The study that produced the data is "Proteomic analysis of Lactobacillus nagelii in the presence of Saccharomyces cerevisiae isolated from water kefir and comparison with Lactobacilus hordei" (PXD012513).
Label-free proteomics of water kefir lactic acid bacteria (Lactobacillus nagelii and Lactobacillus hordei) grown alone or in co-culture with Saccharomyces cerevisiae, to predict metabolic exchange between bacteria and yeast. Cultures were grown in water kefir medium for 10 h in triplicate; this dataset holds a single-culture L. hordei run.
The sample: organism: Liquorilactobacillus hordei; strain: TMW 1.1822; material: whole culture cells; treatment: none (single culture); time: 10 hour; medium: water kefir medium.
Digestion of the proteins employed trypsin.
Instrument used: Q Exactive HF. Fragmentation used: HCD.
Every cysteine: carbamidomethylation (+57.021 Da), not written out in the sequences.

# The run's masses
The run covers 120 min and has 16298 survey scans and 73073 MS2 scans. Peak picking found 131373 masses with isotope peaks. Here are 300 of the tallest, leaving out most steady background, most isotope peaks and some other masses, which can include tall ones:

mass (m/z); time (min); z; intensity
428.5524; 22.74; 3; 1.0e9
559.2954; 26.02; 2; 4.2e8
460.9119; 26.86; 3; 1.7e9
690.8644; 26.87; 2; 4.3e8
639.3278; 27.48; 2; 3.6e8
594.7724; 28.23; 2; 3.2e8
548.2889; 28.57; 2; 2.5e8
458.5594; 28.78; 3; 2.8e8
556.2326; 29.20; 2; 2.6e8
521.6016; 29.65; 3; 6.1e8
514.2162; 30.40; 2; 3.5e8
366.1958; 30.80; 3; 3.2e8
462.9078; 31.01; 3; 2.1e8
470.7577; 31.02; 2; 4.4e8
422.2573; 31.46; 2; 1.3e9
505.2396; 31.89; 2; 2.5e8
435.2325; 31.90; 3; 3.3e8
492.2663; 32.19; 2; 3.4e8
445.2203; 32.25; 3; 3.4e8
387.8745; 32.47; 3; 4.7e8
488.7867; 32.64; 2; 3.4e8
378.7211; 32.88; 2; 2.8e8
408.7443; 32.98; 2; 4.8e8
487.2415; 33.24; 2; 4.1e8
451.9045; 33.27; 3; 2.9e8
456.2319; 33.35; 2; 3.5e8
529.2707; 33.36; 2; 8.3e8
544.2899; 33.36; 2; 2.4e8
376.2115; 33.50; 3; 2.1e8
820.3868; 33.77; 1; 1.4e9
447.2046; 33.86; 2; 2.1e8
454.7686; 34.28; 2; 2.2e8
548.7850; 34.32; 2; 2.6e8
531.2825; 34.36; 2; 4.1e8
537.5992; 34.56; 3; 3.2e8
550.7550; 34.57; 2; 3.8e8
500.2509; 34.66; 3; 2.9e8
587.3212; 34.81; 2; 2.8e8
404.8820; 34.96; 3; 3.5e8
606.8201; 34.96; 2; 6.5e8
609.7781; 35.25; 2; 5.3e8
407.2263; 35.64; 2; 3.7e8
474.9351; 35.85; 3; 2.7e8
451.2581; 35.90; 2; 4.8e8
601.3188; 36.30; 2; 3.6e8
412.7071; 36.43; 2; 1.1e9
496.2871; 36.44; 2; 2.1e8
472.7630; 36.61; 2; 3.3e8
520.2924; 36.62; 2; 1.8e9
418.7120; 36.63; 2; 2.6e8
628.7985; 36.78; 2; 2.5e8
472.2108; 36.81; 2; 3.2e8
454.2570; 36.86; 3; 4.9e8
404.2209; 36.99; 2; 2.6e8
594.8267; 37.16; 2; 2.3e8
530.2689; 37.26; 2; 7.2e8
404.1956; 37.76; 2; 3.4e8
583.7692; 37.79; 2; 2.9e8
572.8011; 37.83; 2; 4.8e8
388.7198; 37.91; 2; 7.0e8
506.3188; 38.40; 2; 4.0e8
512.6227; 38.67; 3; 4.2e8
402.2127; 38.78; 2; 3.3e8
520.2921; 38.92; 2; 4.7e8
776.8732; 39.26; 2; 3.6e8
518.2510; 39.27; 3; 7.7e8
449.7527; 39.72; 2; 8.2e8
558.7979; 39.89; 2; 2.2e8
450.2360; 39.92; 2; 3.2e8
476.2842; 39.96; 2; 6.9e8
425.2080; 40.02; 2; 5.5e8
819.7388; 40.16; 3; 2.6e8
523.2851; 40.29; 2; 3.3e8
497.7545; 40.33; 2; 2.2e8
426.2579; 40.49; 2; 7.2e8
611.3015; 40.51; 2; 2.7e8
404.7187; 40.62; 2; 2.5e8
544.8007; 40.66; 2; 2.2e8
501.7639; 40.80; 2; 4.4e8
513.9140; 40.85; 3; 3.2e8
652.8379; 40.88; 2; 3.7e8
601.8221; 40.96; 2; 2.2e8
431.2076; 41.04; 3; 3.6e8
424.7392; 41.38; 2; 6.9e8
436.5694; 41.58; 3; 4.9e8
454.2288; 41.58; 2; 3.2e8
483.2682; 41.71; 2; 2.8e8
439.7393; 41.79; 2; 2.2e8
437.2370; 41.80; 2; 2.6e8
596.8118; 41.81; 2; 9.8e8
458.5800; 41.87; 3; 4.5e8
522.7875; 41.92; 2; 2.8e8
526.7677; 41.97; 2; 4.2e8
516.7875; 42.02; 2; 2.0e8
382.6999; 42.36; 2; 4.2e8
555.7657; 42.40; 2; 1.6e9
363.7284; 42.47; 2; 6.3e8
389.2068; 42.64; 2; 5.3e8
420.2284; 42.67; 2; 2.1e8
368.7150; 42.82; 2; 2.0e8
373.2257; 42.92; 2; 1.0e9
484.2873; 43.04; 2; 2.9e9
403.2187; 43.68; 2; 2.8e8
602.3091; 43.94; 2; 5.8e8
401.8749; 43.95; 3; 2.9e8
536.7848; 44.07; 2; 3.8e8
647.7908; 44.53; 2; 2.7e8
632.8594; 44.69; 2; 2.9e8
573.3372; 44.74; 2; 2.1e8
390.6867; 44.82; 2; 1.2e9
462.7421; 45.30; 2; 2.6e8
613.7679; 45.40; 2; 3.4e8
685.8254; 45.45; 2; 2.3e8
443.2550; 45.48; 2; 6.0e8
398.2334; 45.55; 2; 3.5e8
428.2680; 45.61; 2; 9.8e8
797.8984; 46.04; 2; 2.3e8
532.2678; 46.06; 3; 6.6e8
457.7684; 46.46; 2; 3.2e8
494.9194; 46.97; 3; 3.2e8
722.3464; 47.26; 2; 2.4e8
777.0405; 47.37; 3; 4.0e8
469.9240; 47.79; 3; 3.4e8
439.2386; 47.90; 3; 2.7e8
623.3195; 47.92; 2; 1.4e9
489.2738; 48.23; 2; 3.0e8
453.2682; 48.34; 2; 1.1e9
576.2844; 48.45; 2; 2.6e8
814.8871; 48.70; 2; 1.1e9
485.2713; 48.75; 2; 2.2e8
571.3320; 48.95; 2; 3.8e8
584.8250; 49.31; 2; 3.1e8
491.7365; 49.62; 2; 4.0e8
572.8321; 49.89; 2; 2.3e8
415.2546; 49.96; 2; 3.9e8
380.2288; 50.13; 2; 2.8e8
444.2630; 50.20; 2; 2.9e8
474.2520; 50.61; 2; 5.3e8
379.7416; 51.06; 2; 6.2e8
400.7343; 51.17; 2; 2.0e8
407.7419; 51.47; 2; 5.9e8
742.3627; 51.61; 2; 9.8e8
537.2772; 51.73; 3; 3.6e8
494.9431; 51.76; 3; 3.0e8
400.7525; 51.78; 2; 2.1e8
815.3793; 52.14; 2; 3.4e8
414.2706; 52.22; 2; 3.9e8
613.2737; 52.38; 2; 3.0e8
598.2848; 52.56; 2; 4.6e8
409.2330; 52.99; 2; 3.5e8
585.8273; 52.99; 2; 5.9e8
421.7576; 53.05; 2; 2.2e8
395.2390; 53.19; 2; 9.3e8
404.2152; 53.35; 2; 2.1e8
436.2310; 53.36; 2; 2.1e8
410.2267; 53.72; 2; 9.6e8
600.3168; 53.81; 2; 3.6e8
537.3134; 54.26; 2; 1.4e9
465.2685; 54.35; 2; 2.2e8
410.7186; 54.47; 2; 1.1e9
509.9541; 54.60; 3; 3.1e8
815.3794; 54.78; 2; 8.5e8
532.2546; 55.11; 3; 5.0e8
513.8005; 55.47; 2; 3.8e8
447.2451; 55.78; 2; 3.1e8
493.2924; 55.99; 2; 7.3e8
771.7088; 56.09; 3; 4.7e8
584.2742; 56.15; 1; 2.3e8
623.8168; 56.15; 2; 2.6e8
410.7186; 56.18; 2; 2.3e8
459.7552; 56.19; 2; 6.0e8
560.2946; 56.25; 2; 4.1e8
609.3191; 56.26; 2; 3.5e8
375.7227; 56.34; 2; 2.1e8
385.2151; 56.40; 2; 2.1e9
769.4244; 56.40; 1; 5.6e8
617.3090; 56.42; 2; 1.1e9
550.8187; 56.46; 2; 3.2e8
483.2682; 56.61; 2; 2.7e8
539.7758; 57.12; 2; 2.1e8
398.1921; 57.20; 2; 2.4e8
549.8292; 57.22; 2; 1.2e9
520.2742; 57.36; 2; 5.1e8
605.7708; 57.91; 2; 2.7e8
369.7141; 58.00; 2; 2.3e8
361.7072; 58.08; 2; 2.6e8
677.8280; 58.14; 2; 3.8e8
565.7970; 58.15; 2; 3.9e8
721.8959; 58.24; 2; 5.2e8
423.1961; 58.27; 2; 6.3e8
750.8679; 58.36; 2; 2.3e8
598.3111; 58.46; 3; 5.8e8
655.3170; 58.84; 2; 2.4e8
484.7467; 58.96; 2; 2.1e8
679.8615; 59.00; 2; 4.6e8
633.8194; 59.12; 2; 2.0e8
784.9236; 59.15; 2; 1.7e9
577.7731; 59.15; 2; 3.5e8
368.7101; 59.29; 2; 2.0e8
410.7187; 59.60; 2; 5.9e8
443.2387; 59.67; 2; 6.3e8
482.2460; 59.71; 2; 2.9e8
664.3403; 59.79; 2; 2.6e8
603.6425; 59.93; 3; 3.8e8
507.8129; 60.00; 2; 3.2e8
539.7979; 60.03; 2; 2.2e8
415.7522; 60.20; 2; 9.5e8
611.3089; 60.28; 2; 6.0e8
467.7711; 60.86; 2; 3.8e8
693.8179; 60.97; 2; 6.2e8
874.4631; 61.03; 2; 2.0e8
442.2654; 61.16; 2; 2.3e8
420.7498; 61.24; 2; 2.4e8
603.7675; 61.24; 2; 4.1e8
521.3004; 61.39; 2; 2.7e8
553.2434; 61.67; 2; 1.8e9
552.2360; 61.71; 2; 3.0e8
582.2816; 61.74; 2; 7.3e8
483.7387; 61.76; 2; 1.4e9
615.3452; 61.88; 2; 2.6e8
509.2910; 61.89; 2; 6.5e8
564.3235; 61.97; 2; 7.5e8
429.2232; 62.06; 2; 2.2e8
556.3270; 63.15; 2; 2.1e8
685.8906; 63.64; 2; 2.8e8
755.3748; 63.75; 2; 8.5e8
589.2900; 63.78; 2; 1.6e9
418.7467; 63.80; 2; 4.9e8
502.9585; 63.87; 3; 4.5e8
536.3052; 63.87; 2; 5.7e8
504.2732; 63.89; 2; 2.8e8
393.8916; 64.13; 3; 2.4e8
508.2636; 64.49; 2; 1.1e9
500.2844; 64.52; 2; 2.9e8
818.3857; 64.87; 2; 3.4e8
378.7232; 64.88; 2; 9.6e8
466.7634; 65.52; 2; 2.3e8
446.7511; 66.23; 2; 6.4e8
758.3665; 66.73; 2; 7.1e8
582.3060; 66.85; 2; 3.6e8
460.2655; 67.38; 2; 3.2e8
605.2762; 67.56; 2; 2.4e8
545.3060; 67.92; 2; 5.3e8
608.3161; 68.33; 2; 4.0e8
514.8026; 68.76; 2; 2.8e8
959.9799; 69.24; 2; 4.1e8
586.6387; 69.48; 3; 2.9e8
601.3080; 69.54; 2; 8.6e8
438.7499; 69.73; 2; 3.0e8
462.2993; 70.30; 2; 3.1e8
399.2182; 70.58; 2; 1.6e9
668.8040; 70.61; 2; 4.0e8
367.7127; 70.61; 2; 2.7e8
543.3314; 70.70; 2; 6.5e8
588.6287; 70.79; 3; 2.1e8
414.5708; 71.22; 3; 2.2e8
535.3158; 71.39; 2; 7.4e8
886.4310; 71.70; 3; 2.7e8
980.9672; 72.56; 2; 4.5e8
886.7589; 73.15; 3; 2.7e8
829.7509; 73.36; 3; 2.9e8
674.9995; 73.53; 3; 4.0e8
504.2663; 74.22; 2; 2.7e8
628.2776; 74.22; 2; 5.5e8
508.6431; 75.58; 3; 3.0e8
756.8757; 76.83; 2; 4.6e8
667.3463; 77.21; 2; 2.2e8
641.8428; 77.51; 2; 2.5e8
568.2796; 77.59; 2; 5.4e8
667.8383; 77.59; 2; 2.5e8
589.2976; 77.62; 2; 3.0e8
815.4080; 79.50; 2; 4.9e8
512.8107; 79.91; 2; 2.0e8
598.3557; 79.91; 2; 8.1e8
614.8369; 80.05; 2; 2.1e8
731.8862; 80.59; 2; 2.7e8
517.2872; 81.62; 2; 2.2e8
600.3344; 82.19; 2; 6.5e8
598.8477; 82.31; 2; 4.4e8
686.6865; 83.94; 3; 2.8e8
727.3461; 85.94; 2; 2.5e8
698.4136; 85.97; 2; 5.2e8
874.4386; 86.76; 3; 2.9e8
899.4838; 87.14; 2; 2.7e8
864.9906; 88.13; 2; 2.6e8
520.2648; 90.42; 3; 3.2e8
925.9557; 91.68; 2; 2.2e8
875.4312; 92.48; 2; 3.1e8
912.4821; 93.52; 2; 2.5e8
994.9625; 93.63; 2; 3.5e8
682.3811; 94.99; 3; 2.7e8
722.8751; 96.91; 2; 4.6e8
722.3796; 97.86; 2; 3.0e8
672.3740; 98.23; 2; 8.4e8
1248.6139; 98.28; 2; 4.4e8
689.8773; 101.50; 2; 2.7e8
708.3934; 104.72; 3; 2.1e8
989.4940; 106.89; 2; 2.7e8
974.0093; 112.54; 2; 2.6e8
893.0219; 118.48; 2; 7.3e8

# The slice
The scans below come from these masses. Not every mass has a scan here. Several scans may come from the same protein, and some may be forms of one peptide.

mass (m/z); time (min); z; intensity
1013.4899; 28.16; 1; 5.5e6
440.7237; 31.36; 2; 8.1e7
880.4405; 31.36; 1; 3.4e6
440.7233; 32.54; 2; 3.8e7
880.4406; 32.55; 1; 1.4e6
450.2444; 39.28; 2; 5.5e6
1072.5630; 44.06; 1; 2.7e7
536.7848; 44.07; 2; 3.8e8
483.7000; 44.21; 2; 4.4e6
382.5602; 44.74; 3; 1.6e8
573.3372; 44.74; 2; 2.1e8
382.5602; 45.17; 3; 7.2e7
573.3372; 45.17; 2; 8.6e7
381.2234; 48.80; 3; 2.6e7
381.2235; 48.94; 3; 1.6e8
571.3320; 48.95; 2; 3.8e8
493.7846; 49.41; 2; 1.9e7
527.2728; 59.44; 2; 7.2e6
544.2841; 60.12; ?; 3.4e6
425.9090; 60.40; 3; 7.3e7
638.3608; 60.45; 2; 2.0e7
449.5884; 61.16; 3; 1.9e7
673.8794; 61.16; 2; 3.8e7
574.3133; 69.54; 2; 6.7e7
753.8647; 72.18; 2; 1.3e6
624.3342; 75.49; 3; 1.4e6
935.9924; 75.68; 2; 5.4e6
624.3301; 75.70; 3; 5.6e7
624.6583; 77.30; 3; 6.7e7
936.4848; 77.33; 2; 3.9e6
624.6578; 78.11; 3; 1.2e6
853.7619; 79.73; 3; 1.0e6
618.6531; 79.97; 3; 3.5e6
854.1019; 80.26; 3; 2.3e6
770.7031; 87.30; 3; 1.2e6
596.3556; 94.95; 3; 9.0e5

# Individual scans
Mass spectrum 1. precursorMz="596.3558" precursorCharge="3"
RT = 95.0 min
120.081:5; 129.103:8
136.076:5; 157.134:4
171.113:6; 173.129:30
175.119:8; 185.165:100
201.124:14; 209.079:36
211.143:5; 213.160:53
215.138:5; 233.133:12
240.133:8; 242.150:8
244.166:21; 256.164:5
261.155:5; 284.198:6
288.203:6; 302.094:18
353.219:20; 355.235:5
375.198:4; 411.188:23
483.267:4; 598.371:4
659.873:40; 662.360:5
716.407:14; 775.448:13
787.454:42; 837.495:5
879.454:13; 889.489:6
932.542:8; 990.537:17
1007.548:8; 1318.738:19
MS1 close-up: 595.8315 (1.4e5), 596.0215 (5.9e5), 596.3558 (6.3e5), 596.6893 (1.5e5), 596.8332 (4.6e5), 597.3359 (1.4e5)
Top candidate: IVAALPTIKYIVENGGK selected as M+1 - 99%
Peaks accounted for: y3 +GGK 261.16; y4 +N 375.20; y8 879.45; y9 +K 1007.55; y12 +PTI 1318.74; y12 2+ 659.87; y15 2+ +AAL 787.45; b2 +IV 213.16; b3 +A 284.20; b4 +A 355.24; y1-H2O 129.10; y9-NH3 990.54; a2 185.17; VA internal 171.11; LP internal 211.14; TI internal 215.14; VAA internal 242.15; AAL internal 256.16; AALP internal 353.22; Imm-Y 136.08

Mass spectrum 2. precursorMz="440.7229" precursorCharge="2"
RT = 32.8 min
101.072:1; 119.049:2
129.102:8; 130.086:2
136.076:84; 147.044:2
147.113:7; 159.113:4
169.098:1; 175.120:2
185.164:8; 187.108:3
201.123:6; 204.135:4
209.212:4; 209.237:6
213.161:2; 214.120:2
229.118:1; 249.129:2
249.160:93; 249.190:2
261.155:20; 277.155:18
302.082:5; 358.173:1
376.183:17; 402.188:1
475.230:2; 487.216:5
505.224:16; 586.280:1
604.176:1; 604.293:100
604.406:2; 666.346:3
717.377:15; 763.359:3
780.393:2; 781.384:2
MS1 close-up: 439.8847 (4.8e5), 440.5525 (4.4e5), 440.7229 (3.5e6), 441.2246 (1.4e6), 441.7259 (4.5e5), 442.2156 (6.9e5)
Top candidate: YIVEN[+0.9840]GGK - 99%
Peaks accounted for: y1 +K 147.11; y2 +G 204.14; y3 +G 261.16; y4 +N[+0.9840] 376.18; y5 +E 505.22; y6 +V 604.29; y7 +I 717.38; b2 +YI 277.16; y1-H2O 129.10; y1-NH3 130.09; y2-NH3 187.11; y4-H2O 358.17; y5-H2O 487.22; y6-H2O 586.28; a2 249.16; IV-CO internal 185.16; VE-CO internal 201.12; IV internal 213.16; VE internal 229.12; Imm-Y 136.08

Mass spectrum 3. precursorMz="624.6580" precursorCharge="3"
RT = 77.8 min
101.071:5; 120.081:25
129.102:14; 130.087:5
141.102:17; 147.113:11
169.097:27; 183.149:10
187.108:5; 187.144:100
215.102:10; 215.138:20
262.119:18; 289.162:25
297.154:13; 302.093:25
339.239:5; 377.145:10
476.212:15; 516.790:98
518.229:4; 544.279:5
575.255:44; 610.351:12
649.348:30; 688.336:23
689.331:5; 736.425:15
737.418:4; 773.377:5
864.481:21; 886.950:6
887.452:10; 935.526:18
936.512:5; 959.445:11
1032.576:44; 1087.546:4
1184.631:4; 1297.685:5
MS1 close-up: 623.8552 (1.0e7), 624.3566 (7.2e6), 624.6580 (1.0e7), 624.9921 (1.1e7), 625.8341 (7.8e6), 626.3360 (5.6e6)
Top candidate: VDFNVPIKN[+0.9840]GVIGNDNR - 95%
Peaks accounted for: y2 +NR 289.16; y4 +ND 518.23; y5 +G 575.26; y6 +I 688.34; y9 +N[+0.9840]GV 959.45; y10 +K 1087.55; y10 2+ 544.28; y12 +PI 1297.69; y12 2+ 649.35; y16 2+ 886.95; b2 +VD 215.10; b4 +FN 476.21; b11 1184.63; a2 187.11; PIK internal 339.24; DFN internal 377.15; Imm-F 120.08; y16 2+ 13C 887.45

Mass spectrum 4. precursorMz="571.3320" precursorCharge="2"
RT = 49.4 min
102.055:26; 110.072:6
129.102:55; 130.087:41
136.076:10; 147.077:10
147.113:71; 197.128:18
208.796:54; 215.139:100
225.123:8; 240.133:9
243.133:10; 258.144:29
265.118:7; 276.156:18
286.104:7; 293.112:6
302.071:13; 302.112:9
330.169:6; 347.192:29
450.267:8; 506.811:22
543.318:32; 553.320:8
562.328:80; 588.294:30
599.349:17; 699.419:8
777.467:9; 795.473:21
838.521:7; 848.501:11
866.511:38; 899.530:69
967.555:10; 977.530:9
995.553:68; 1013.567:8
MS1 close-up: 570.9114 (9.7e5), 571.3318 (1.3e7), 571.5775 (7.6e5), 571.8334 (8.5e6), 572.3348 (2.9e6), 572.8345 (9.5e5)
Top candidate: ELSLRPVAEK - 99%
Peaks accounted for: y1 +K 147.11; y2 +E 276.16; y3 +A 347.19; y5 +PV 543.32; y6 +R 699.42; y8 +SL 899.53; y8 2+ 450.27; y9 2+ +L 506.81; b2 +EL 243.13; b3 +S 330.17; b5 +LR 599.35; b7 +PV 795.47; b8 +A 866.51; b9 +E 995.55; y1-H2O 129.10; y1-NH3 130.09; y2-H2O 258.14; b2-H2O 225.12; b7-H2O 777.47; b8-H2O 848.50; b9-H2O 977.53; a1 102.06; a2 215.14; a9 967.56; precursor-H2O 2+ 562.33; PV internal 197.13

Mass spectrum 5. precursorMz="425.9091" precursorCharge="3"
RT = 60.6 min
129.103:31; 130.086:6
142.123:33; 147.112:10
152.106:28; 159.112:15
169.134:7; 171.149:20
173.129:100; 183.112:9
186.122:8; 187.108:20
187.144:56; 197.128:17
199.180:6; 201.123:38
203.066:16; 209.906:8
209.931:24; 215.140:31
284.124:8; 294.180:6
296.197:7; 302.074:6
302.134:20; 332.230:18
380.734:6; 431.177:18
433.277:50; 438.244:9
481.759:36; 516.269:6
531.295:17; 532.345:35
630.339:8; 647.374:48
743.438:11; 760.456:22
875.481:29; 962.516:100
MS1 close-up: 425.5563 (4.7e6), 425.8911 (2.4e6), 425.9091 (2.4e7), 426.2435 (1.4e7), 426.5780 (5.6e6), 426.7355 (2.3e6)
Top candidate: LTVSDLDVTGKK - 99%
Peaks accounted for: y1 +K 147.11; y3 +GK 332.23; y4 +T 433.28; y5 +V 532.35; y6 +D 647.37; y7 +L 760.46; y7 2+ 380.73; y8 +D 875.48; y8 2+ 438.24; y9 +S 962.52; y9 2+ 481.76; y10 2+ +V 531.30; b2 +LT 215.14; b5 +VSD 516.27; y1-H2O 129.10; y1-NH3 130.09; y6-NH3 630.34; y7-NH3 743.44; b2-H2O 197.13; b3-H2O 296.20; a2 187.14; VS-CO internal 159.11; TV-CO internal 173.13; TV-H2O internal 183.11; GK internal 186.12; VS internal 187.11; TV internal 201.12; SD internal 203.07; VSD-H2O internal 284.12; VSD internal 302.13; SDLD internal 431.18

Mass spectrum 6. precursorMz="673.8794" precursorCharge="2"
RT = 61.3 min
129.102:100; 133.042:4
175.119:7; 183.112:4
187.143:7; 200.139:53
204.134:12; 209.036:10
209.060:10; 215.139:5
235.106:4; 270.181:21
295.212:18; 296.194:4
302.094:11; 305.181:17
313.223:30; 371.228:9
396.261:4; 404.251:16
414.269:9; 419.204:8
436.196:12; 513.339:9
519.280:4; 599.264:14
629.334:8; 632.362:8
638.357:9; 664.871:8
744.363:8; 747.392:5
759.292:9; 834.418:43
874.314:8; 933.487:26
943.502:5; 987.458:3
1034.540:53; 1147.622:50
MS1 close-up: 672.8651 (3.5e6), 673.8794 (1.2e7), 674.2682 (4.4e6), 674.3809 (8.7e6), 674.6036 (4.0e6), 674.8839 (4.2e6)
Top candidate: AKLTVSDLDVTGK - 99%
Peaks accounted for: y2 +GK 204.13; y3 +T 305.18; y4 +V 404.25; y5 +D 519.28; y6 +L 632.36; y7 +D 747.39; y8 +S 834.42; y9 +V 933.49; y10 +T 1034.54; y11 +L 1147.62; y12 2+ +K 638.36; b2 +AK 200.14; b3 +L 313.22; b4 +T 414.27; b5 +V 513.34; b9 943.50; y1-H2O 129.10; b2-NH3 183.11; b3-H2O 295.21; b3-NH3 296.19; b4-H2O 396.26; precursor-H2O 2+ 664.87; LT-CO internal 187.14; LT internal 215.14

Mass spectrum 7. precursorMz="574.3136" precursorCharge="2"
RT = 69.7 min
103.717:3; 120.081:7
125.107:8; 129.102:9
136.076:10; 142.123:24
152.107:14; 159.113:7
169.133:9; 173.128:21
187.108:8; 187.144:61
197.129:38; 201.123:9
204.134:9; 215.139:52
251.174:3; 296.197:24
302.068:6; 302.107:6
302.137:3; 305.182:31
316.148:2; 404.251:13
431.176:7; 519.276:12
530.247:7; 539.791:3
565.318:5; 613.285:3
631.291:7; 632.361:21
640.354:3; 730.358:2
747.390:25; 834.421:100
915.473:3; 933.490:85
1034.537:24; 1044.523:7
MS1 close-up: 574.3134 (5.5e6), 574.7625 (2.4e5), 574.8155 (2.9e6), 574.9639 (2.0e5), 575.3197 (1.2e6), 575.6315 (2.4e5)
Compared with scan 5, this peptide measures about 128.09 Da lighter. Recurring here: that scan's b2. Shifted by that mass: that scan's y3 to 204.13 (y2 here), y4 to 305.18 (y3 here), y5 to 404.25 (y4 here), y6 to 519.28 (y5 here), y7 to 632.36 (y6 here).
Top candidate: LTVSDLDVTGK - 99%
Peaks accounted for: y2 +GK 204.13; y3 +T 305.18; y4 +V 404.25; y5 +D 519.28; y6 +L 632.36; y7 +D 747.39; y8 +S 834.42; y9 +V 933.49; y10 +T 1034.54; b2 +LT 215.14; y1-H2O 129.10; y2-NH3 187.11; y7-NH3 730.36; y9-H2O 915.47; b2-H2O 197.13; b3-H2O 296.20; a2 187.14; TV-CO internal 173.13; TV internal 201.12; VSD internal 302.14; SDL internal 316.15; SDLD internal 431.18

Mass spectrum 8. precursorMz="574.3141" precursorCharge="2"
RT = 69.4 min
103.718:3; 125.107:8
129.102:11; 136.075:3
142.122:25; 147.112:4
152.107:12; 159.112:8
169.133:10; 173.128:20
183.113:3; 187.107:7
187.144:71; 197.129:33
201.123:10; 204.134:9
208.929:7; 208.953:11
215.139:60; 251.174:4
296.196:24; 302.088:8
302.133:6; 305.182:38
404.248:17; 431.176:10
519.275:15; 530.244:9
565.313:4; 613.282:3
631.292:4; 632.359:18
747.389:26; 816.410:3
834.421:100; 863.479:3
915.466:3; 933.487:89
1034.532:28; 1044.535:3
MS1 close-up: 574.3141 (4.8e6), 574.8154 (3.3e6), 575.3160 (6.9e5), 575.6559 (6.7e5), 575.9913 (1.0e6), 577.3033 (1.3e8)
Same precursor as scan 7 and at about the same time. Shared peaks include scan 7's y3, y4, y5, y6, y7, y8, y9 and y10.
Top candidate: LTVSDLDVTGK - 99%
Peaks accounted for: y1 +K 147.11; y2 +G 204.13; y3 +T 305.18; y4 +V 404.25; y5 +D 519.28; y6 +L 632.36; y7 +D 747.39; y8 +S 834.42; y9 +V 933.49; y10 +T 1034.53; b2 +LT 215.14; y1-H2O 129.10; y2-NH3 187.11; y8-H2O 816.41; y9-H2O 915.47; b2-H2O 197.13; b3-H2O 296.20; a2 187.14; precursor-H2O 2+ 565.31; TV-CO internal 173.13; TV-H2O internal 183.11; TV internal 201.12; VSD internal 302.13; SDLD internal 431.18

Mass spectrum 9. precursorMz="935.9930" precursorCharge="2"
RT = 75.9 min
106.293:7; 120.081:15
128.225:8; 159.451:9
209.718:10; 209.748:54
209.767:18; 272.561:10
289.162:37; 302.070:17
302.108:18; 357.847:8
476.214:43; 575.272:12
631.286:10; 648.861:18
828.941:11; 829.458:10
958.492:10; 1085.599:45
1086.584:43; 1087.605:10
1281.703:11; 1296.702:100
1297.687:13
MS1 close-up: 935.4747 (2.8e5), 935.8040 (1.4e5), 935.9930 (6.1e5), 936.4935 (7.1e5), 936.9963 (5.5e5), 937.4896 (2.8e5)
Against scan 3, this peptide measures about 0.98 Da lighter. The peaks in common include scan 3's b4 and y2. Shifted by that mass: that scan's y10 to 1086.58, y12 to 1296.70.
Top candidate: VDFNVPIKNGVIGNDNR - 90%
Peaks accounted for: y2 +NR 289.16; y10 1086.58; y12 +PI 1296.70; y15 2+ +FNV 828.94; b4 476.21; b5 +V 575.27; b12 2+ 648.86; Imm-F 120.08

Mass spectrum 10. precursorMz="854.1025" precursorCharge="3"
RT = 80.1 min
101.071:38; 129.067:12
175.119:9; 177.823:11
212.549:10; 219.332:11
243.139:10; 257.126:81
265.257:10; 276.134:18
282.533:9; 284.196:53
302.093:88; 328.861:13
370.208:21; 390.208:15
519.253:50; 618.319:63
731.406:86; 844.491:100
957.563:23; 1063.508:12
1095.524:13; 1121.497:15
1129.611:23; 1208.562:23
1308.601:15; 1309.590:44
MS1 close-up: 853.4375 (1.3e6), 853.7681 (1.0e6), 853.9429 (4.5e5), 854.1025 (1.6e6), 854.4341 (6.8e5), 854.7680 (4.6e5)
Top candidate: GAQLEEAINKM[+15.9949]NNGDILLVENTR selected as M+2 - 65%; alternatively GAQLEEAINKM[+15.9949]NN[+0.9840]GDILLVENTR selected as M+1 - 25%; alternatively GAQLEEAIN[+0.9840]KM[+15.9949]NNGDILLVENTR selected as M+1 - 5%
Deamidation and a 13C precursor both add about 1 Da.
Peaks accounted for under the best match: y1 +R 175.12; y3 +NT 390.21; y4 +E 519.25; y5 +V 618.32; y6 +L 731.41; y7 +L 844.49; y8 +I 957.56; y10 +GD 1129.61; b2 +GA 129.07; b3 +Q 257.13; b4 +L 370.21; a2 101.07

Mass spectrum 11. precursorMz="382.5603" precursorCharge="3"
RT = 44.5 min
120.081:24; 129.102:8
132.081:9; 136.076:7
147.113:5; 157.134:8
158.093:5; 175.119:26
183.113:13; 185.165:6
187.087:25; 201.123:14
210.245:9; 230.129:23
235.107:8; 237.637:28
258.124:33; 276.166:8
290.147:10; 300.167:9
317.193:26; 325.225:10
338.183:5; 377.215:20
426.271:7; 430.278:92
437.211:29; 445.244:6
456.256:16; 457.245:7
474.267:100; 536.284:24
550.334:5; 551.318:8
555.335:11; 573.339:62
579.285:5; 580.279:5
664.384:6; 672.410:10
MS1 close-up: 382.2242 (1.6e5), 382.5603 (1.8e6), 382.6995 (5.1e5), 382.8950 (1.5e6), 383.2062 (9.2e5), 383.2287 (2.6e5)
Top candidate: KPVTFVPTTR - 99%
Peaks accounted for: y1 +R 175.12; y2 +T 276.17; y3 +T 377.22; y4 +P 474.27; y4 2+ 237.64; b3 +KPV 325.23; b4 +T 426.27; b5 +F 573.34; b6 +V 672.41; y1-NH3 158.09; y4-H2O 456.26; y4-NH3 457.25; VT-H2O internal 183.11; VT internal 201.12; PVTF internal 445.24; Imm-F 120.08

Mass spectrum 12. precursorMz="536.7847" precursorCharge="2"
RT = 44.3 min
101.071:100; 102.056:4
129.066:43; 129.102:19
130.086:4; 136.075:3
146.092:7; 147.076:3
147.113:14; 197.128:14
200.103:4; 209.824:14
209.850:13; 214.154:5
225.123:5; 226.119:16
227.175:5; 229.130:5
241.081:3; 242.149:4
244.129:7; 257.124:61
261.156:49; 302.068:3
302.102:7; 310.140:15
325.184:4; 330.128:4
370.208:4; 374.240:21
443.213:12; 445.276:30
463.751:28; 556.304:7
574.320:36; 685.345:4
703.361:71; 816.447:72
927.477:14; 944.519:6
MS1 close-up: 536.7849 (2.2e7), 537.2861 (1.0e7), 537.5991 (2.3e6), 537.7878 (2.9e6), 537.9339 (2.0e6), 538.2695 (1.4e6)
Top candidate: GAQLEEAINK - 99%
Peaks accounted for: y1 +K 147.11; y2 +N 261.16; y3 +I 374.24; y4 +A 445.28; y5 +E 574.32; y6 +E 703.36; y7 +L 816.45; b2 +GA 129.07; b3 +Q 257.12; b4 +L 370.21; y1-H2O 129.10; y1-NH3 130.09; y2-NH3 244.13; y5-H2O 556.30; y6-H2O 685.35; y8-NH3 927.48; y8-H2O 2+ 463.75; a2 101.07; a3 229.13; AQ internal 200.10; QL-CO internal 214.15; QL internal 242.15; EEA internal 330.13; LEEA internal 443.21; Imm-E 102.06

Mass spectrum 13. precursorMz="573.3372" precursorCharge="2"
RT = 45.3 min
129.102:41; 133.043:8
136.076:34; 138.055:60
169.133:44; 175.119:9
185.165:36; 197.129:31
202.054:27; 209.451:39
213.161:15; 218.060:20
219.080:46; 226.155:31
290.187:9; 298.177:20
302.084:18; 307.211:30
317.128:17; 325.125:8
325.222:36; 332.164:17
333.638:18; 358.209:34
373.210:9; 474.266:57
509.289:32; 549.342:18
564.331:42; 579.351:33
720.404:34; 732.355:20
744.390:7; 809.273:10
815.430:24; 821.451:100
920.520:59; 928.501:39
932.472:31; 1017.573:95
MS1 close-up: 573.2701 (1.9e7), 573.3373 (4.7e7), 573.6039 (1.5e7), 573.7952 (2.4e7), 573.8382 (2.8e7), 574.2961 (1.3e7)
Same neutral mass as scan 11, in a different charge state. The peaks in common include that scan's b3, y1 and y4.
Top candidate: KPVTFVPTTR - 99%
Peaks accounted for: y1 +R 175.12; y4 +PTT 474.27; y6 +FV 720.40; y7 +T 821.45; y8 +V 920.52; y9 +P 1017.57; y9 2+ 509.29; b2 +KP 226.16; b3 +V 325.22; b3-H2O 307.21; precursor-H2O 2+ 564.33; PV-CO internal 169.13; PV internal 197.13; PVT internal 298.18

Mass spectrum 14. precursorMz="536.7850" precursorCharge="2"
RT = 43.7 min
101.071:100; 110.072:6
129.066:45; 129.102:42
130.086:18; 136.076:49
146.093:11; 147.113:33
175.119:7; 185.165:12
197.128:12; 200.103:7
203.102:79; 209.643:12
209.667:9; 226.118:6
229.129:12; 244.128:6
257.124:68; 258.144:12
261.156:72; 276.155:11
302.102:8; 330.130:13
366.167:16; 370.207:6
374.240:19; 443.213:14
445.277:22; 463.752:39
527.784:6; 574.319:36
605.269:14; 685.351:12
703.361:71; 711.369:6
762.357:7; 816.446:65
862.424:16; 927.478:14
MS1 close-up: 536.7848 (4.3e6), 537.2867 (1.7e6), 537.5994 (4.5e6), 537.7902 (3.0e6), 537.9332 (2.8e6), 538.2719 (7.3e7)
Same precursor as scan 12. Recurring here: that scan's b4, y1, y2, y3, y4, y5, y6 and y7.
Top candidate: GAQLEEAINK - 99%
Peaks accounted for: y1 +K 147.11; y2 +N 261.16; y3 +I 374.24; y4 +A 445.28; y5 +E 574.32; y6 +E 703.36; y7 +L 816.45; b2 +GA 129.07; b3 +Q 257.12; b4 +L 370.21; y1-H2O 129.10; y1-NH3 130.09; y2-NH3 244.13; y6-H2O 685.35; y8-NH3 927.48; y8-H2O 2+ 463.75; a2 101.07; a3 229.13; precursor-H2O 2+ 527.78; AQ internal 200.10; EEA internal 330.13; LEEA internal 443.21

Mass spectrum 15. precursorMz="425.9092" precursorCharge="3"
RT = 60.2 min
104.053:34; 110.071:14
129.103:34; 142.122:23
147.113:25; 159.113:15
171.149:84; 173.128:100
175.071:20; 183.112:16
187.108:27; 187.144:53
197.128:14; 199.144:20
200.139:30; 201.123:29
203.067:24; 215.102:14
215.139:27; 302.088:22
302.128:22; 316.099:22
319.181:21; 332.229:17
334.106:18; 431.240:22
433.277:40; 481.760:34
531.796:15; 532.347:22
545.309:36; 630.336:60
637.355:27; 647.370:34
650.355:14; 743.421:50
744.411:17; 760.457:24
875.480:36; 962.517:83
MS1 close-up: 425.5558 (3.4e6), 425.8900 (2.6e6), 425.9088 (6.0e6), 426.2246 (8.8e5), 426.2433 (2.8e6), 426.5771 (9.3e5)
The same precursor as scan 5 and at about the same time. Recurring here: scan 5's y3, y4, y5, y6, y7, y8, y9 and y9 2+.
Top candidate: LTVSDLDVTGKK - 99%
Peaks accounted for: y1 +K 147.11; y3 +GK 332.23; y4 +T 433.28; y5 +V 532.35; y6 +D 647.37; y7 +L 760.46; y8 +D 875.48; y9 +S 962.52; y9 2+ 481.76; b2 +LT 215.14; y1-H2O 129.10; y7-NH3 743.42; b2-H2O 197.13; a2 187.14; VS-CO internal 159.11; TV-CO internal 173.13; SD-CO internal 175.07; TV-H2O internal 183.11; VS internal 187.11; TV internal 201.12; SD internal 203.07; DV internal 215.10

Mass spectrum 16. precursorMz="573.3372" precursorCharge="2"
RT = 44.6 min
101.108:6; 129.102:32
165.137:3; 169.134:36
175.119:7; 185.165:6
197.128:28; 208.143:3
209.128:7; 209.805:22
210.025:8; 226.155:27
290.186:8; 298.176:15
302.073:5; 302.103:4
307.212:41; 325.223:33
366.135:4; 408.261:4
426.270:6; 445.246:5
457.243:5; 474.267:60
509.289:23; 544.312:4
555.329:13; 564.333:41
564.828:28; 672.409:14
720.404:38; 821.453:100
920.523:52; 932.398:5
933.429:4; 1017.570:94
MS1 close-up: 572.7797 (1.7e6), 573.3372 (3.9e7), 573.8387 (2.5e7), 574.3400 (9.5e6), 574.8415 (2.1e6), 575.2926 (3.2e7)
Same precursor as scan 13. Recurring here: that scan's b3, y1, y4, y6, y7, y8, y9 and y9 2+.
Top candidate: KPVTFVPTTR - 99%
Peaks accounted for: y1 +R 175.12; y4 +PTT 474.27; y6 +FV 720.40; y7 +T 821.45; y8 +V 920.52; y9 +P 1017.57; y9 2+ 509.29; b2 +KP 226.16; b3 +V 325.22; b4 +T 426.27; b6 +FV 672.41; y4-NH3 457.24; b2-H2O 208.14; b2-NH3 209.13; b3-H2O 307.21; b4-H2O 408.26; b5-H2O 555.33; a1 101.11; precursor-H2O 2+ 564.33; precursor-NH3 2+ 564.83; PV-CO internal 169.13; PV internal 197.13; PVT internal 298.18; PVTF internal 445.25; PVTFV internal 544.31

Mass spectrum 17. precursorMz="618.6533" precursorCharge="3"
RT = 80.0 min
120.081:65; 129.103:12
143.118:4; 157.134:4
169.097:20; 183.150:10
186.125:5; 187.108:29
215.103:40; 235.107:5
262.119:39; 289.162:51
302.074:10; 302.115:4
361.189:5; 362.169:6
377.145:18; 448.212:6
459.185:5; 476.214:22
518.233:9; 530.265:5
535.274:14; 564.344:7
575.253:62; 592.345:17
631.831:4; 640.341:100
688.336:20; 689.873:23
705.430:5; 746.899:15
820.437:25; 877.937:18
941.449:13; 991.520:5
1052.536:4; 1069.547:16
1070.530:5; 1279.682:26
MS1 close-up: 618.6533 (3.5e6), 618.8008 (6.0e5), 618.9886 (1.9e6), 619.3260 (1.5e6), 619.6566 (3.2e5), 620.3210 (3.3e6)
Against scan 9, the neutral mass is about 17.03 Da lighter. Recurring here: scan 9's b4 and y2. Shifted by that mass, divided by the ion's charge: scan 9's y10 to 1069.55, y15 2+ to 820.44.
Top candidate: VDFNVPIKN[-17.0265]GVIGNDNR - 70%
Peaks accounted for: y2 +NR 289.16; y4 +ND 518.23; y5 +G 575.25; y6 +I 688.34; y9 +N[-17.0265]GV 941.45; y10 +K 1069.55; y10 2+ 535.27; y12 2+ +PI 640.34; y13 2+ +V 689.87; y14 2+ +N 746.90; y15 2+ +F 820.44; y16 2+ +D 877.94; b2 +VD 215.10; b3 +F 362.17; b4 +N 476.21; b4-NH3 459.19; b12-NH3 2+ 631.83; a2 187.11; FN internal 262.12; FNV internal 361.19; DFN internal 377.15; PIKN[-17.0265]GV internal 592.35; Imm-F 120.08

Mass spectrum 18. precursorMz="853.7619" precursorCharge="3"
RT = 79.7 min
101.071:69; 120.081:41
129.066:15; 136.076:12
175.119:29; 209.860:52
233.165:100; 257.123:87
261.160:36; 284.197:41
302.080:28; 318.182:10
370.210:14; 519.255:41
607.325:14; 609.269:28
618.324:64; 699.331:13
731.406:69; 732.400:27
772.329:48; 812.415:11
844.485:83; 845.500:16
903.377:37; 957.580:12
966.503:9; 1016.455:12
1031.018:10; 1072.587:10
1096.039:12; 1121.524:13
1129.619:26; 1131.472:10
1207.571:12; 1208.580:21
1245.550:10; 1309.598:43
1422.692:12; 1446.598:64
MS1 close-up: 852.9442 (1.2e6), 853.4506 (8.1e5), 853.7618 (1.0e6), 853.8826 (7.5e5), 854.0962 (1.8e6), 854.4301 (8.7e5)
Relative to scan 14, the neutral mass is about 1486.71 Da heavier. Recurring here: scan 14's b2, b3 and b4.
Top candidate: GAQLEEAINKM[+15.9949]NN[+0.9840]GDILLVENTR - 60%; alternatively GAQLEEAINKM[+15.9949]N[+0.9840]NGDILLVENTR - 15%; alternatively GAQLEEAIN[+0.9840]KM[+15.9949]NNGDILLVENTR - 15%
Peaks accounted for under the best match: y1 +R 175.12; y4 +ENT 519.26; y5 +V 618.32; y6 +L 731.41; y7 +L 844.49; y8 +I 957.58; y9 +D 1072.59; y10 +G 1129.62; y17 2+ 966.50; y18 2+ +E 1031.02; b2 +GA 129.07; b3 +Q 257.12; b4 +L 370.21; b7 +EEA 699.33; b8 +I 812.42; a2 101.07

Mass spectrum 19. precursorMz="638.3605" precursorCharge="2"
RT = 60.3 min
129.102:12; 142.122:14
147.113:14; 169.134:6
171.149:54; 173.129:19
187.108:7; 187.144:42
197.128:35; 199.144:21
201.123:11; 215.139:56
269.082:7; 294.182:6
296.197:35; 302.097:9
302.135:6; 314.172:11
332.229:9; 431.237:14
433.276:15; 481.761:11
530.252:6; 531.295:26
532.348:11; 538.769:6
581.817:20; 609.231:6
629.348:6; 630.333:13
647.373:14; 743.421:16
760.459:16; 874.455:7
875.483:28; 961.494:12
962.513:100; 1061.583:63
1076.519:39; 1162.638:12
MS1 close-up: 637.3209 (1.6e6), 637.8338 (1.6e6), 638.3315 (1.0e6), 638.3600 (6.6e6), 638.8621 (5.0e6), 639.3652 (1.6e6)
The same neutral mass as scan 15, in a different charge state and at about the same time. Shared peaks include that scan's y3, y4, y5, y6, y7, y8, y9 and y9 2+.
Top candidate: LTVSDLDVTGKK - 99%
Peaks accounted for: y1 +K 147.11; y3 +GK 332.23; y4 +T 433.28; y5 +V 532.35; y6 +D 647.37; y7 +L 760.46; y8 +D 875.48; y9 +S 962.51; y9 2+ 481.76; y10 +V 1061.58; y10 2+ 531.30; y11 +T 1162.64; y11 2+ 581.82; b2 +LT 215.14; b6 629.35; y1-H2O 129.10; b2-H2O 197.13; b3-H2O 296.20; a2 187.14; TV-CO internal 173.13; VS internal 187.11; TV internal 201.12; VSD internal 302.14

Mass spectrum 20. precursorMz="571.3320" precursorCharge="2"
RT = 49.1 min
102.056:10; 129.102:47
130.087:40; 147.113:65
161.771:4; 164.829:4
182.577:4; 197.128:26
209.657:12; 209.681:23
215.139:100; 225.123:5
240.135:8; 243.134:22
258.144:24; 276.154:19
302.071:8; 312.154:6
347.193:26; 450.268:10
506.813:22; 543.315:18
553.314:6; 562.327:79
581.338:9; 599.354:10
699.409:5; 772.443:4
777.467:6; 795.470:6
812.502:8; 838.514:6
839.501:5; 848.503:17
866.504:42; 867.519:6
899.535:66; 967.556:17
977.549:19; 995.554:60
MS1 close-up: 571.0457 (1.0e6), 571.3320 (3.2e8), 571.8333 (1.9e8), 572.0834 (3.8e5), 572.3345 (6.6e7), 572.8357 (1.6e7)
Same precursor as scan 4 and at about the same time. The peaks in common include that scan's y1, y2, y3, y5, y6, y8, y8 2+ and y9 2+.
Top candidate: ELSLRPVAEK - 99%
Peaks accounted for: y1 +K 147.11; y2 +E 276.15; y3 +A 347.19; y5 +PV 543.32; y6 +R 699.41; y7 +L 812.50; y8 +S 899.54; y8 2+ 450.27; y9 2+ +L 506.81; b2 +EL 243.13; b5 +SLR 599.35; b7 +PV 795.47; b8 +A 866.50; b9 +E 995.55; y1-H2O 129.10; y1-NH3 130.09; y2-H2O 258.14; b2-H2O 225.12; b3-H2O 312.15; b5-H2O 581.34; b7-H2O 777.47; b8-H2O 848.50; b9-H2O 977.55; a1 102.06; a2 215.14; a8 838.51; a9 967.56; precursor-H2O 2+ 562.33; PV internal 197.13

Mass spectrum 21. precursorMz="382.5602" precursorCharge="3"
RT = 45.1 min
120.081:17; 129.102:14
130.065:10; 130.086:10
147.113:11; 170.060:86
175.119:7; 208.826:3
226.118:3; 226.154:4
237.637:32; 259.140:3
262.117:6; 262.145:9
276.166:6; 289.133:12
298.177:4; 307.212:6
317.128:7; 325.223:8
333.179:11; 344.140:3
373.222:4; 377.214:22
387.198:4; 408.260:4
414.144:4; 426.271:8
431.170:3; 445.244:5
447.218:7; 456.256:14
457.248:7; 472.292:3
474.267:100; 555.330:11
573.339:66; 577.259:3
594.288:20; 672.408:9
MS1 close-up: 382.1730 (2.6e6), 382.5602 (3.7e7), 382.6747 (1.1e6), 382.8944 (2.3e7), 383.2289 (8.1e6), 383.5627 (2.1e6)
Same precursor as scan 11. Shared peaks include scan 11's b4, b5, b6, y1, y2, y3, y4 and y4 2+.
Top candidate: KPVTFVPTTR - 99%
Peaks accounted for: y1 +R 175.12; y2 +T 276.17; y3 +T 377.21; y4 +P 474.27; y4 2+ 237.64; b2 +KP 226.15; b3 +V 325.22; b4 +T 426.27; b5 +F 573.34; b6 +V 672.41; y2-NH3 259.14; y4-H2O 456.26; b3-H2O 307.21; b4-H2O 408.26; b5-H2O 555.33; PVT internal 298.18; PVTF internal 445.24; Imm-F 120.08

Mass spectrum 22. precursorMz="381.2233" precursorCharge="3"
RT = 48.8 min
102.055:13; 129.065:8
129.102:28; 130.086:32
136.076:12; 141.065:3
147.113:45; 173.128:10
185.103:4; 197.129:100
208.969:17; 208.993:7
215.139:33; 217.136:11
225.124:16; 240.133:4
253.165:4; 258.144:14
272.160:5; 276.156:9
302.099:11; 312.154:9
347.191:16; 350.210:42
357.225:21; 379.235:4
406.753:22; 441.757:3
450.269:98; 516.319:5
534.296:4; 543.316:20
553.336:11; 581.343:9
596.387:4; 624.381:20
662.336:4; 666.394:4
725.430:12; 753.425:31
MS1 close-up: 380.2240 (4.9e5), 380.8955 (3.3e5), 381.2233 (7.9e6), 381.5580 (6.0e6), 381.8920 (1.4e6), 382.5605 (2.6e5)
Same neutral mass as scan 4, in a different charge state. Shared peaks include that scan's y1, y2, y3, y5 and y8 2+.
Top candidate: ELSLRPVAEK - 99%
Peaks accounted for: y1 +K 147.11; y2 +E 276.16; y3 +A 347.19; y5 +PV 543.32; y5 2+ 272.16; y6 2+ +R 350.21; y7 2+ +L 406.75; y8 2+ +S 450.27; y1-H2O 129.10; y1-NH3 130.09; y2-H2O 258.14; y8-NH3 2+ 441.76; b2-H2O 225.12; b3-H2O 312.15; b5-H2O 581.34; a1 102.06; a2 215.14; PV internal 197.13; SLR internal 357.23

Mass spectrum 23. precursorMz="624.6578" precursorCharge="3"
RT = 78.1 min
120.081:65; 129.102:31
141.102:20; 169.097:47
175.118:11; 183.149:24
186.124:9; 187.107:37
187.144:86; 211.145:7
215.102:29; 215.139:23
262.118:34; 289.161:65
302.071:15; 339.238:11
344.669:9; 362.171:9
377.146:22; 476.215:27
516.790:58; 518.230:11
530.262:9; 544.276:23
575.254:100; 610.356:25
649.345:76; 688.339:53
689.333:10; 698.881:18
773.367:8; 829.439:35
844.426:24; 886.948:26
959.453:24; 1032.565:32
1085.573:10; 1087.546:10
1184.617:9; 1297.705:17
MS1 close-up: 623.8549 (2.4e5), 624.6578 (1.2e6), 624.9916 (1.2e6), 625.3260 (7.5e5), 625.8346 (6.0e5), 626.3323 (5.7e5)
Same precursor as scan 3 and at about the same time. The peaks in common include scan 3's y4, y5, y6, y9, y10, y10 2+, y12 2+ and y16 2+.
Top candidate: VDFNVPIKN[+0.9840]GVIGNDNR - 99%
Peaks accounted for: y1 +R 175.12; y2 +N 289.16; y4 +ND 518.23; y5 +G 575.25; y6 +I 688.34; y6 2+ 344.67; y8 +GV 844.43; y9 +N[+0.9840] 959.45; y10 +K 1087.55; y10 2+ 544.28; y12 2+ +PI 649.35; y13 2+ +V 698.88; y15 2+ +FN 829.44; y16 2+ +D 886.95; b2 +VD 215.10; b3 +F 362.17; b4 +N 476.22; b10 1085.57; b11 +V 1184.62; b12 +I 1297.71; a2 187.11; PI-CO internal 183.15; PI internal 211.15; FN internal 262.12; PIK internal 339.24; DFN internal 377.15; PIKN[+0.9840]GV internal 610.36; Imm-F 120.08

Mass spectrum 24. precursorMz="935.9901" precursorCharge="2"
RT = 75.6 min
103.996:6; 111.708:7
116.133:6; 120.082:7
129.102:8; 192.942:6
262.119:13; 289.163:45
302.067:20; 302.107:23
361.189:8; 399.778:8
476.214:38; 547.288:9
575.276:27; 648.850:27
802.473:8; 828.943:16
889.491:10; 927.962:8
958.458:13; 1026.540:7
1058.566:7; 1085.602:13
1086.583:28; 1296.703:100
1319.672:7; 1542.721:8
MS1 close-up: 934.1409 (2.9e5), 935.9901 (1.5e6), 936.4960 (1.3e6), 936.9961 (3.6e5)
The same precursor as scan 9 and at about the same time. The peaks in common include that scan's b4, b5, y2, y10, y12 and y15 2+.
Top candidate: VDFNVPIKNGVIGNDNR - 90%
Peaks accounted for: y2 +NR 289.16; y9 958.46; y10 +K 1086.58; y12 +PI 1296.70; y12 2+ 648.85; y15 2+ +FNV 828.94; b4 476.21; b5 +V 575.28; a5 547.29; FN internal 262.12; FNV internal 361.19; Imm-F 120.08

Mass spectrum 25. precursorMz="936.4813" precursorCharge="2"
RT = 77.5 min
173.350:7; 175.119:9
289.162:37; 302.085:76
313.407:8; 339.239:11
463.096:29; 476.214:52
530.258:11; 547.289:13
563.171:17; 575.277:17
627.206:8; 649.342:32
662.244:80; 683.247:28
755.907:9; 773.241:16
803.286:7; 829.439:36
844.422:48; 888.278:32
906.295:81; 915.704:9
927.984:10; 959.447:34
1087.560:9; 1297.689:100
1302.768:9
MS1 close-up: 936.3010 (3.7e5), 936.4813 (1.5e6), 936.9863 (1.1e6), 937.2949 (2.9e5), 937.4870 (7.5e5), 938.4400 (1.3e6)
The same neutral mass as scan 23, in a different charge state. Shared peaks include scan 23's b12, y1, y2, y8, y9, y10, y12 2+ and y15 2+.
Top candidate: VDFNVPIKN[+0.9840]GVIGNDNR - 98%
Peaks accounted for: y1 +R 175.12; y2 +N 289.16; y8 844.42; y9 +N[+0.9840] 959.45; y10 +K 1087.56; y12 2+ +PI 649.34; y14 2+ +NV 755.91; y15 2+ +F 829.44; b4 476.21; b5 +V 575.28; b12 1297.69; a5 547.29; precursor-NH3 2+ 927.98; PIK internal 339.24

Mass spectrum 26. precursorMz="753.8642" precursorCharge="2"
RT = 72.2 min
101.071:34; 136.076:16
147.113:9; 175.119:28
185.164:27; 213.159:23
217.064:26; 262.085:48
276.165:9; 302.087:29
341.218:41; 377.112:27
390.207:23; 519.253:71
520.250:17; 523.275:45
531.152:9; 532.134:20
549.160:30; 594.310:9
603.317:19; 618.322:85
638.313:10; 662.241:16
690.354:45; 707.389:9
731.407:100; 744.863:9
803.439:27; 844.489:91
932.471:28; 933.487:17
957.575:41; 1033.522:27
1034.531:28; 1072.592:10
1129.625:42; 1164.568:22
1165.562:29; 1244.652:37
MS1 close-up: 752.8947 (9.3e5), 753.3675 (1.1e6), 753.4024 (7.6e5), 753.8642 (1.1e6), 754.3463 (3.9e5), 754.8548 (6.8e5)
Top candidate: M[+15.9949]NDGDILLVENTR selected as M+1 - 99%
Peaks accounted for: y1 +R 175.12; y2 +T 276.17; y3 +N 390.21; y4 +E 519.25; y5 +V 618.32; y6 +L 731.41; y7 +L 844.49; y8 +I 957.58; y9 +D 1072.59; y10 +G 1129.63; y11 +D 1244.65; b2 +M[+15.9949]N 262.09; b3 +D 377.11; b5 +GD 549.16; b6 +I 662.24; b5-H2O 531.15; b5-NH3 532.13; precursor-NH3 2+ 744.86; LV-CO internal 185.16; LV internal 213.16

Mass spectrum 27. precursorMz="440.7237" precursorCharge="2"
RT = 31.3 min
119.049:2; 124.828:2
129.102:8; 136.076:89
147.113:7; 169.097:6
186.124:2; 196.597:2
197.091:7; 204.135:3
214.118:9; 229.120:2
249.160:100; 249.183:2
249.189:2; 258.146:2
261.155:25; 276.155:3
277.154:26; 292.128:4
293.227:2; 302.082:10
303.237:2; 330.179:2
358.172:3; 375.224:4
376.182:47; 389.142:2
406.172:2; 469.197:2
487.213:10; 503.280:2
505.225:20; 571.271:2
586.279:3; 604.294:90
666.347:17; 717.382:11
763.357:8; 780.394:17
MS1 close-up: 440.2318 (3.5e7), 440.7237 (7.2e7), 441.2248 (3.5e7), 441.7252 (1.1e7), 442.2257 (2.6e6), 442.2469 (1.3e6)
Same precursor as scan 2. Recurring here: that scan's b2, y1, y2, y3, y4, y5, y6 and y7.
Top candidate: YIVEN[+0.9840]GGK - 99%
Peaks accounted for: y1 +K 147.11; y2 +G 204.14; y3 +G 261.16; y4 +N[+0.9840] 376.18; y5 +E 505.23; y6 +V 604.29; y7 +I 717.38; b2 +YI 277.15; y1-H2O 129.10; y2-H2O 186.12; y4-H2O 358.17; y5-H2O 487.21; y6-H2O 586.28; a2 249.16; VE internal 229.12; Imm-Y 136.08

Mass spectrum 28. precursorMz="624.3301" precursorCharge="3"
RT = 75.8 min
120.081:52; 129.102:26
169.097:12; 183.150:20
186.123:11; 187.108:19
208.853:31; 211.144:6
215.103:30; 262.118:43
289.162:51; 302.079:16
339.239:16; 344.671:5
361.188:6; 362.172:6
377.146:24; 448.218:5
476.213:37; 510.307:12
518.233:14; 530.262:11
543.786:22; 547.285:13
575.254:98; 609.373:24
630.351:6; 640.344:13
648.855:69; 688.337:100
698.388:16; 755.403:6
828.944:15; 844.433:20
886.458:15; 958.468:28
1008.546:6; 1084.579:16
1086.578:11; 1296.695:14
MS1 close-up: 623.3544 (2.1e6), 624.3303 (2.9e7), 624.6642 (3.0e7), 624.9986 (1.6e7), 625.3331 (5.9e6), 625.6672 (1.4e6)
The same neutral mass as scan 24, at another charge and at about the same time. Recurring here: that scan's b4, y2, y9, y10, y12, y12 2+ and y15 2+.
Top candidate: VDFNVPIKNGVIGNDNR - 99%
Peaks accounted for: y2 +NR 289.16; y4 +ND 518.23; y5 +G 575.25; y6 +I 688.34; y6 2+ 344.67; y8 +GV 844.43; y9 +N 958.47; y10 +K 1086.58; y10 2+ 543.79; y12 +PI 1296.70; y12 2+ 648.86; y13 2+ +V 698.39; y14 2+ +N 755.40; y15 2+ +F 828.94; y16 2+ +D 886.46; b2 +VD 215.10; b3 +F 362.17; b4 +N 476.21; b10 1084.58; a2 187.11; a4 448.22; PI-CO internal 183.15; PI internal 211.14; FN internal 262.12; PIK internal 339.24; FNV internal 361.19; DFN internal 377.15; PIKNG internal 510.31; PIKNGV internal 609.37; Imm-F 120.08

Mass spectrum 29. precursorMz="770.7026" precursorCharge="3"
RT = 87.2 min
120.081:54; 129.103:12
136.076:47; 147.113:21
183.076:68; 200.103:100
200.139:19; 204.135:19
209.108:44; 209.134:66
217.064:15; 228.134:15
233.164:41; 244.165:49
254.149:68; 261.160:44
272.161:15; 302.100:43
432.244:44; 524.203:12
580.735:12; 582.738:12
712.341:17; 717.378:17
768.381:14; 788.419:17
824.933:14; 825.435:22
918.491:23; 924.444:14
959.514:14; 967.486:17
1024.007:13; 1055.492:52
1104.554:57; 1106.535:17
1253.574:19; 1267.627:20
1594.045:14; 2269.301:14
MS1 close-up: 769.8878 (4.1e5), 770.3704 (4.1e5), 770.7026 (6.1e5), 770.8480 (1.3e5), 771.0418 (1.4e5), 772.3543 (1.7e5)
Top candidate: M[+15.9949]NDGDILLVENTRFEDLDGK - 45%; alternatively M[+15.9949]NN[+0.9840]GDILLVENTRFEDLDGK - 30%; alternatively M[+15.9949]N[+0.9840]NGDILLVENTRFEDLDGK - 10%
Peaks accounted for under the best match: y1 +K 147.11; y2 +G 204.14; y4 +LD 432.24; y13 2+ 768.38; y14 2+ +L 824.93; y17 2+ +GDI 967.49; y1-H2O 129.10; Imm-F 120.08; y14 2+ 13C 825.44

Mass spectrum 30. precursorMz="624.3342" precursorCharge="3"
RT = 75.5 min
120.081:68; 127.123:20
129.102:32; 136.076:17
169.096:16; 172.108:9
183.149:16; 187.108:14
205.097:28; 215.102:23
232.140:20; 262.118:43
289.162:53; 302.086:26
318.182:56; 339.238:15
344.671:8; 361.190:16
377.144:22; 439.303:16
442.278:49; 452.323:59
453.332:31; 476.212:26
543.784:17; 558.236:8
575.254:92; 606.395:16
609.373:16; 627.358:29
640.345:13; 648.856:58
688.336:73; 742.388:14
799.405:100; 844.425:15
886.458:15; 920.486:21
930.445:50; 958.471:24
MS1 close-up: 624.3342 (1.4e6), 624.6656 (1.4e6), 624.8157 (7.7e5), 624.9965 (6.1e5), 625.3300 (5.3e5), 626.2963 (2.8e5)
The same precursor as scan 28 and at about the same time. Recurring here: that scan's y2, y5, y6, y6 2+, y8, y9, y10 2+ and y16 2+.
Top candidate: VDFNVPIKNGVIGNDNR - 90%
Peaks accounted for: y2 +NR 289.16; y5 +GND 575.25; y6 +I 688.34; y6 2+ 344.67; y8 +GV 844.43; y9 +N 958.47; y10 2+ +K 543.78; y16 2+ 886.46; b2 +VD 215.10; b4 +FN 476.21; a2 187.11; FN internal 262.12; PIK internal 339.24; DFN internal 377.14; PIKNGV internal 609.37; Imm-F 120.08

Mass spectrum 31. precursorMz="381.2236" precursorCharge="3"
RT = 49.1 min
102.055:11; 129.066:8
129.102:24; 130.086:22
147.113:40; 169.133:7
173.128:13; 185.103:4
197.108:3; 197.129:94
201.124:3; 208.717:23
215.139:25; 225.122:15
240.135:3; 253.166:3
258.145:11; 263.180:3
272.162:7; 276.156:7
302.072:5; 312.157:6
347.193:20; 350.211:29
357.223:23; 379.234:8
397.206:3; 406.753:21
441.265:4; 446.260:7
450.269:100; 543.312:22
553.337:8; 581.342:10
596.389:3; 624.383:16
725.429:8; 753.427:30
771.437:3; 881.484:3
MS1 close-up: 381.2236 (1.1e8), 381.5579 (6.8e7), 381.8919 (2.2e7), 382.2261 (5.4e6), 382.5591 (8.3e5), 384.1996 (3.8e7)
Same neutral mass as scan 4, in a different charge state and at about the same time. Recurring here: that scan's y1, y2, y3, y5 and y8 2+.
Top candidate: ELSLRPVAEK - 99%
Peaks accounted for: y1 +K 147.11; y2 +E 276.16; y3 +A 347.19; y4 +V 446.26; y5 +P 543.31; y5 2+ 272.16; y6 2+ +R 350.21; y7 2+ +L 406.75; y8 2+ +S 450.27; y1-H2O 129.10; y1-NH3 130.09; y2-H2O 258.15; y8-H2O 2+ 441.27; b2-H2O 225.12; b3-H2O 312.16; b5-H2O 581.34; a1 102.06; a2 215.14; PV-CO internal 169.13; LS-CO internal 173.13; PV internal 197.13; LS internal 201.12; SLR internal 357.22; PVAE internal 397.21

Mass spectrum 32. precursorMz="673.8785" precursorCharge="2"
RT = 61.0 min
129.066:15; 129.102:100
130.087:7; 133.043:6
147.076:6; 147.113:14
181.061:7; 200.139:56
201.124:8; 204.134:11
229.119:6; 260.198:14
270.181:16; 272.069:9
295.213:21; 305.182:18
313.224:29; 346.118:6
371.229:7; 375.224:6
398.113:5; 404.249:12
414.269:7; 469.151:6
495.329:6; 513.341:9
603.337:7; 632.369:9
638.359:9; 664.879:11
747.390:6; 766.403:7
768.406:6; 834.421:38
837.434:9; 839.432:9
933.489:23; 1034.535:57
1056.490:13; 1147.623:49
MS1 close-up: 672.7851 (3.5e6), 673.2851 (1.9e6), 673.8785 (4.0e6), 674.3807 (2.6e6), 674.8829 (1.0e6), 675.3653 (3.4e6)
Same precursor as scan 6 and at about the same time. Shared peaks include scan 6's y3, y4, y7, y8, y9, y10, y11 and y12 2+.
Top candidate: AKLTVSDLDVTGK - 99%
Peaks accounted for: y1 +K 147.11; y2 +G 204.13; y3 +T 305.18; y4 +V 404.25; y7 +DLD 747.39; y8 +S 834.42; y9 +V 933.49; y10 +T 1034.54; y11 +L 1147.62; y12 2+ +K 638.36; b2 +AK 200.14; b3 +L 313.22; b4 +T 414.27; b5 +V 513.34; y1-H2O 129.10; y1-NH3 130.09; b3-H2O 295.21; b5-H2O 495.33; precursor-H2O 2+ 664.88; TV internal 201.12; DL internal 229.12
Probably mixed in: ECGCAYDIDIK/2 at m/z 672.28, with y2 260.20; y3 375.22; y5 603.34; y6 766.40; y7 837.43

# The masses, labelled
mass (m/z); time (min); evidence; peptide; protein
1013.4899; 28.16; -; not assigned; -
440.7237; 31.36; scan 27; YIVEN[+0.9840]GGK; pgk
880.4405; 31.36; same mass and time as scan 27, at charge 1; YIVEN[+0.9840]GGK; pgk
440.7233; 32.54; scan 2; YIVEN[+0.9840]GGK; pgk
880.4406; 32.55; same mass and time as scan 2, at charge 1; YIVEN[+0.9840]GGK; pgk
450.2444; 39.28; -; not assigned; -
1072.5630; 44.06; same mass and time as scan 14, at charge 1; GAQLEEAINK; pgk
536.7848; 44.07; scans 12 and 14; GAQLEEAINK; pgk
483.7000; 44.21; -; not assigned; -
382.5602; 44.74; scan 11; KPVTFVPTTR; pgk
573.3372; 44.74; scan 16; KPVTFVPTTR; pgk
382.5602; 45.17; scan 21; KPVTFVPTTR; pgk
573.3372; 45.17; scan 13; KPVTFVPTTR; pgk
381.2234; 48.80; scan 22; ELSLRPVAEK; pgk
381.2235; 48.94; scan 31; ELSLRPVAEK; pgk
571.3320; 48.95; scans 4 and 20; ELSLRPVAEK; pgk
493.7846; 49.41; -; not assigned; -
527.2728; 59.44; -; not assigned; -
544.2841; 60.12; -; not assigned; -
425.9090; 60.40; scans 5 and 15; LTVSDLDVTGKK; pgk
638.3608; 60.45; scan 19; LTVSDLDVTGKK; pgk
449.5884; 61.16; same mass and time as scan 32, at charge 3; AKLTVSDLDVTGK; pgk
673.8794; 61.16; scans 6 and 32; AKLTVSDLDVTGK; pgk
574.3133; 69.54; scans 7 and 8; LTVSDLDVTGK; pgk
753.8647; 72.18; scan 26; M[+15.9949]NDGDILLVENTR selected as M+1; pgk (or a close relative)
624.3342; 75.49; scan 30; VDFNVPIKNGVIGNDNR; pgk
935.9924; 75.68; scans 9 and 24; VDFNVPIKNGVIGNDNR; pgk
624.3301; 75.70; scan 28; VDFNVPIKNGVIGNDNR; pgk
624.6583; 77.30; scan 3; VDFNVPIKN[+0.9840]GVIGNDNR; pgk
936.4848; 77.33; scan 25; VDFNVPIKN[+0.9840]GVIGNDNR; pgk
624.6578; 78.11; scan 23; VDFNVPIKN[+0.9840]GVIGNDNR; pgk
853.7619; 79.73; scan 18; GAQLEEAINKM[+15.9949]NN[+0.9840]GDILLVENTR (uncertain); pgk
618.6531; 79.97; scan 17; VDFNVPIKN[-17.0265]GVIGNDNR (uncertain); pgk, if the peptide is right
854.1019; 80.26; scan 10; GAQLEEAINKM[+15.9949]NNGDILLVENTR selected as M+2 (uncertain); pgk
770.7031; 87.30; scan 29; M[+15.9949]NDGDILLVENTRFEDLDGK (only a guess); -
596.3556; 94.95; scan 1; IVAALPTIKYIVENGGK selected as M+1; pgk

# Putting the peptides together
- Scans 1, 2, 3, 4, 5, 6, 7, 8, 9, 10, 11, 12, 13, 14, 15, 16, 18, 19, 20, 21, 22, 23, 24, 25, 26, 27, 28, 30, 31 and 32: 11 peptides of Phosphoglycerate kinase (pgk, A0A3Q8C902, Liquorilactobacillus hordei). These scans cover residues 2-15, 20-53, 71-80 and 87-119 of its 396 residues. 1 of the peptides could also come from a close relative. Scan 17 may belong here too.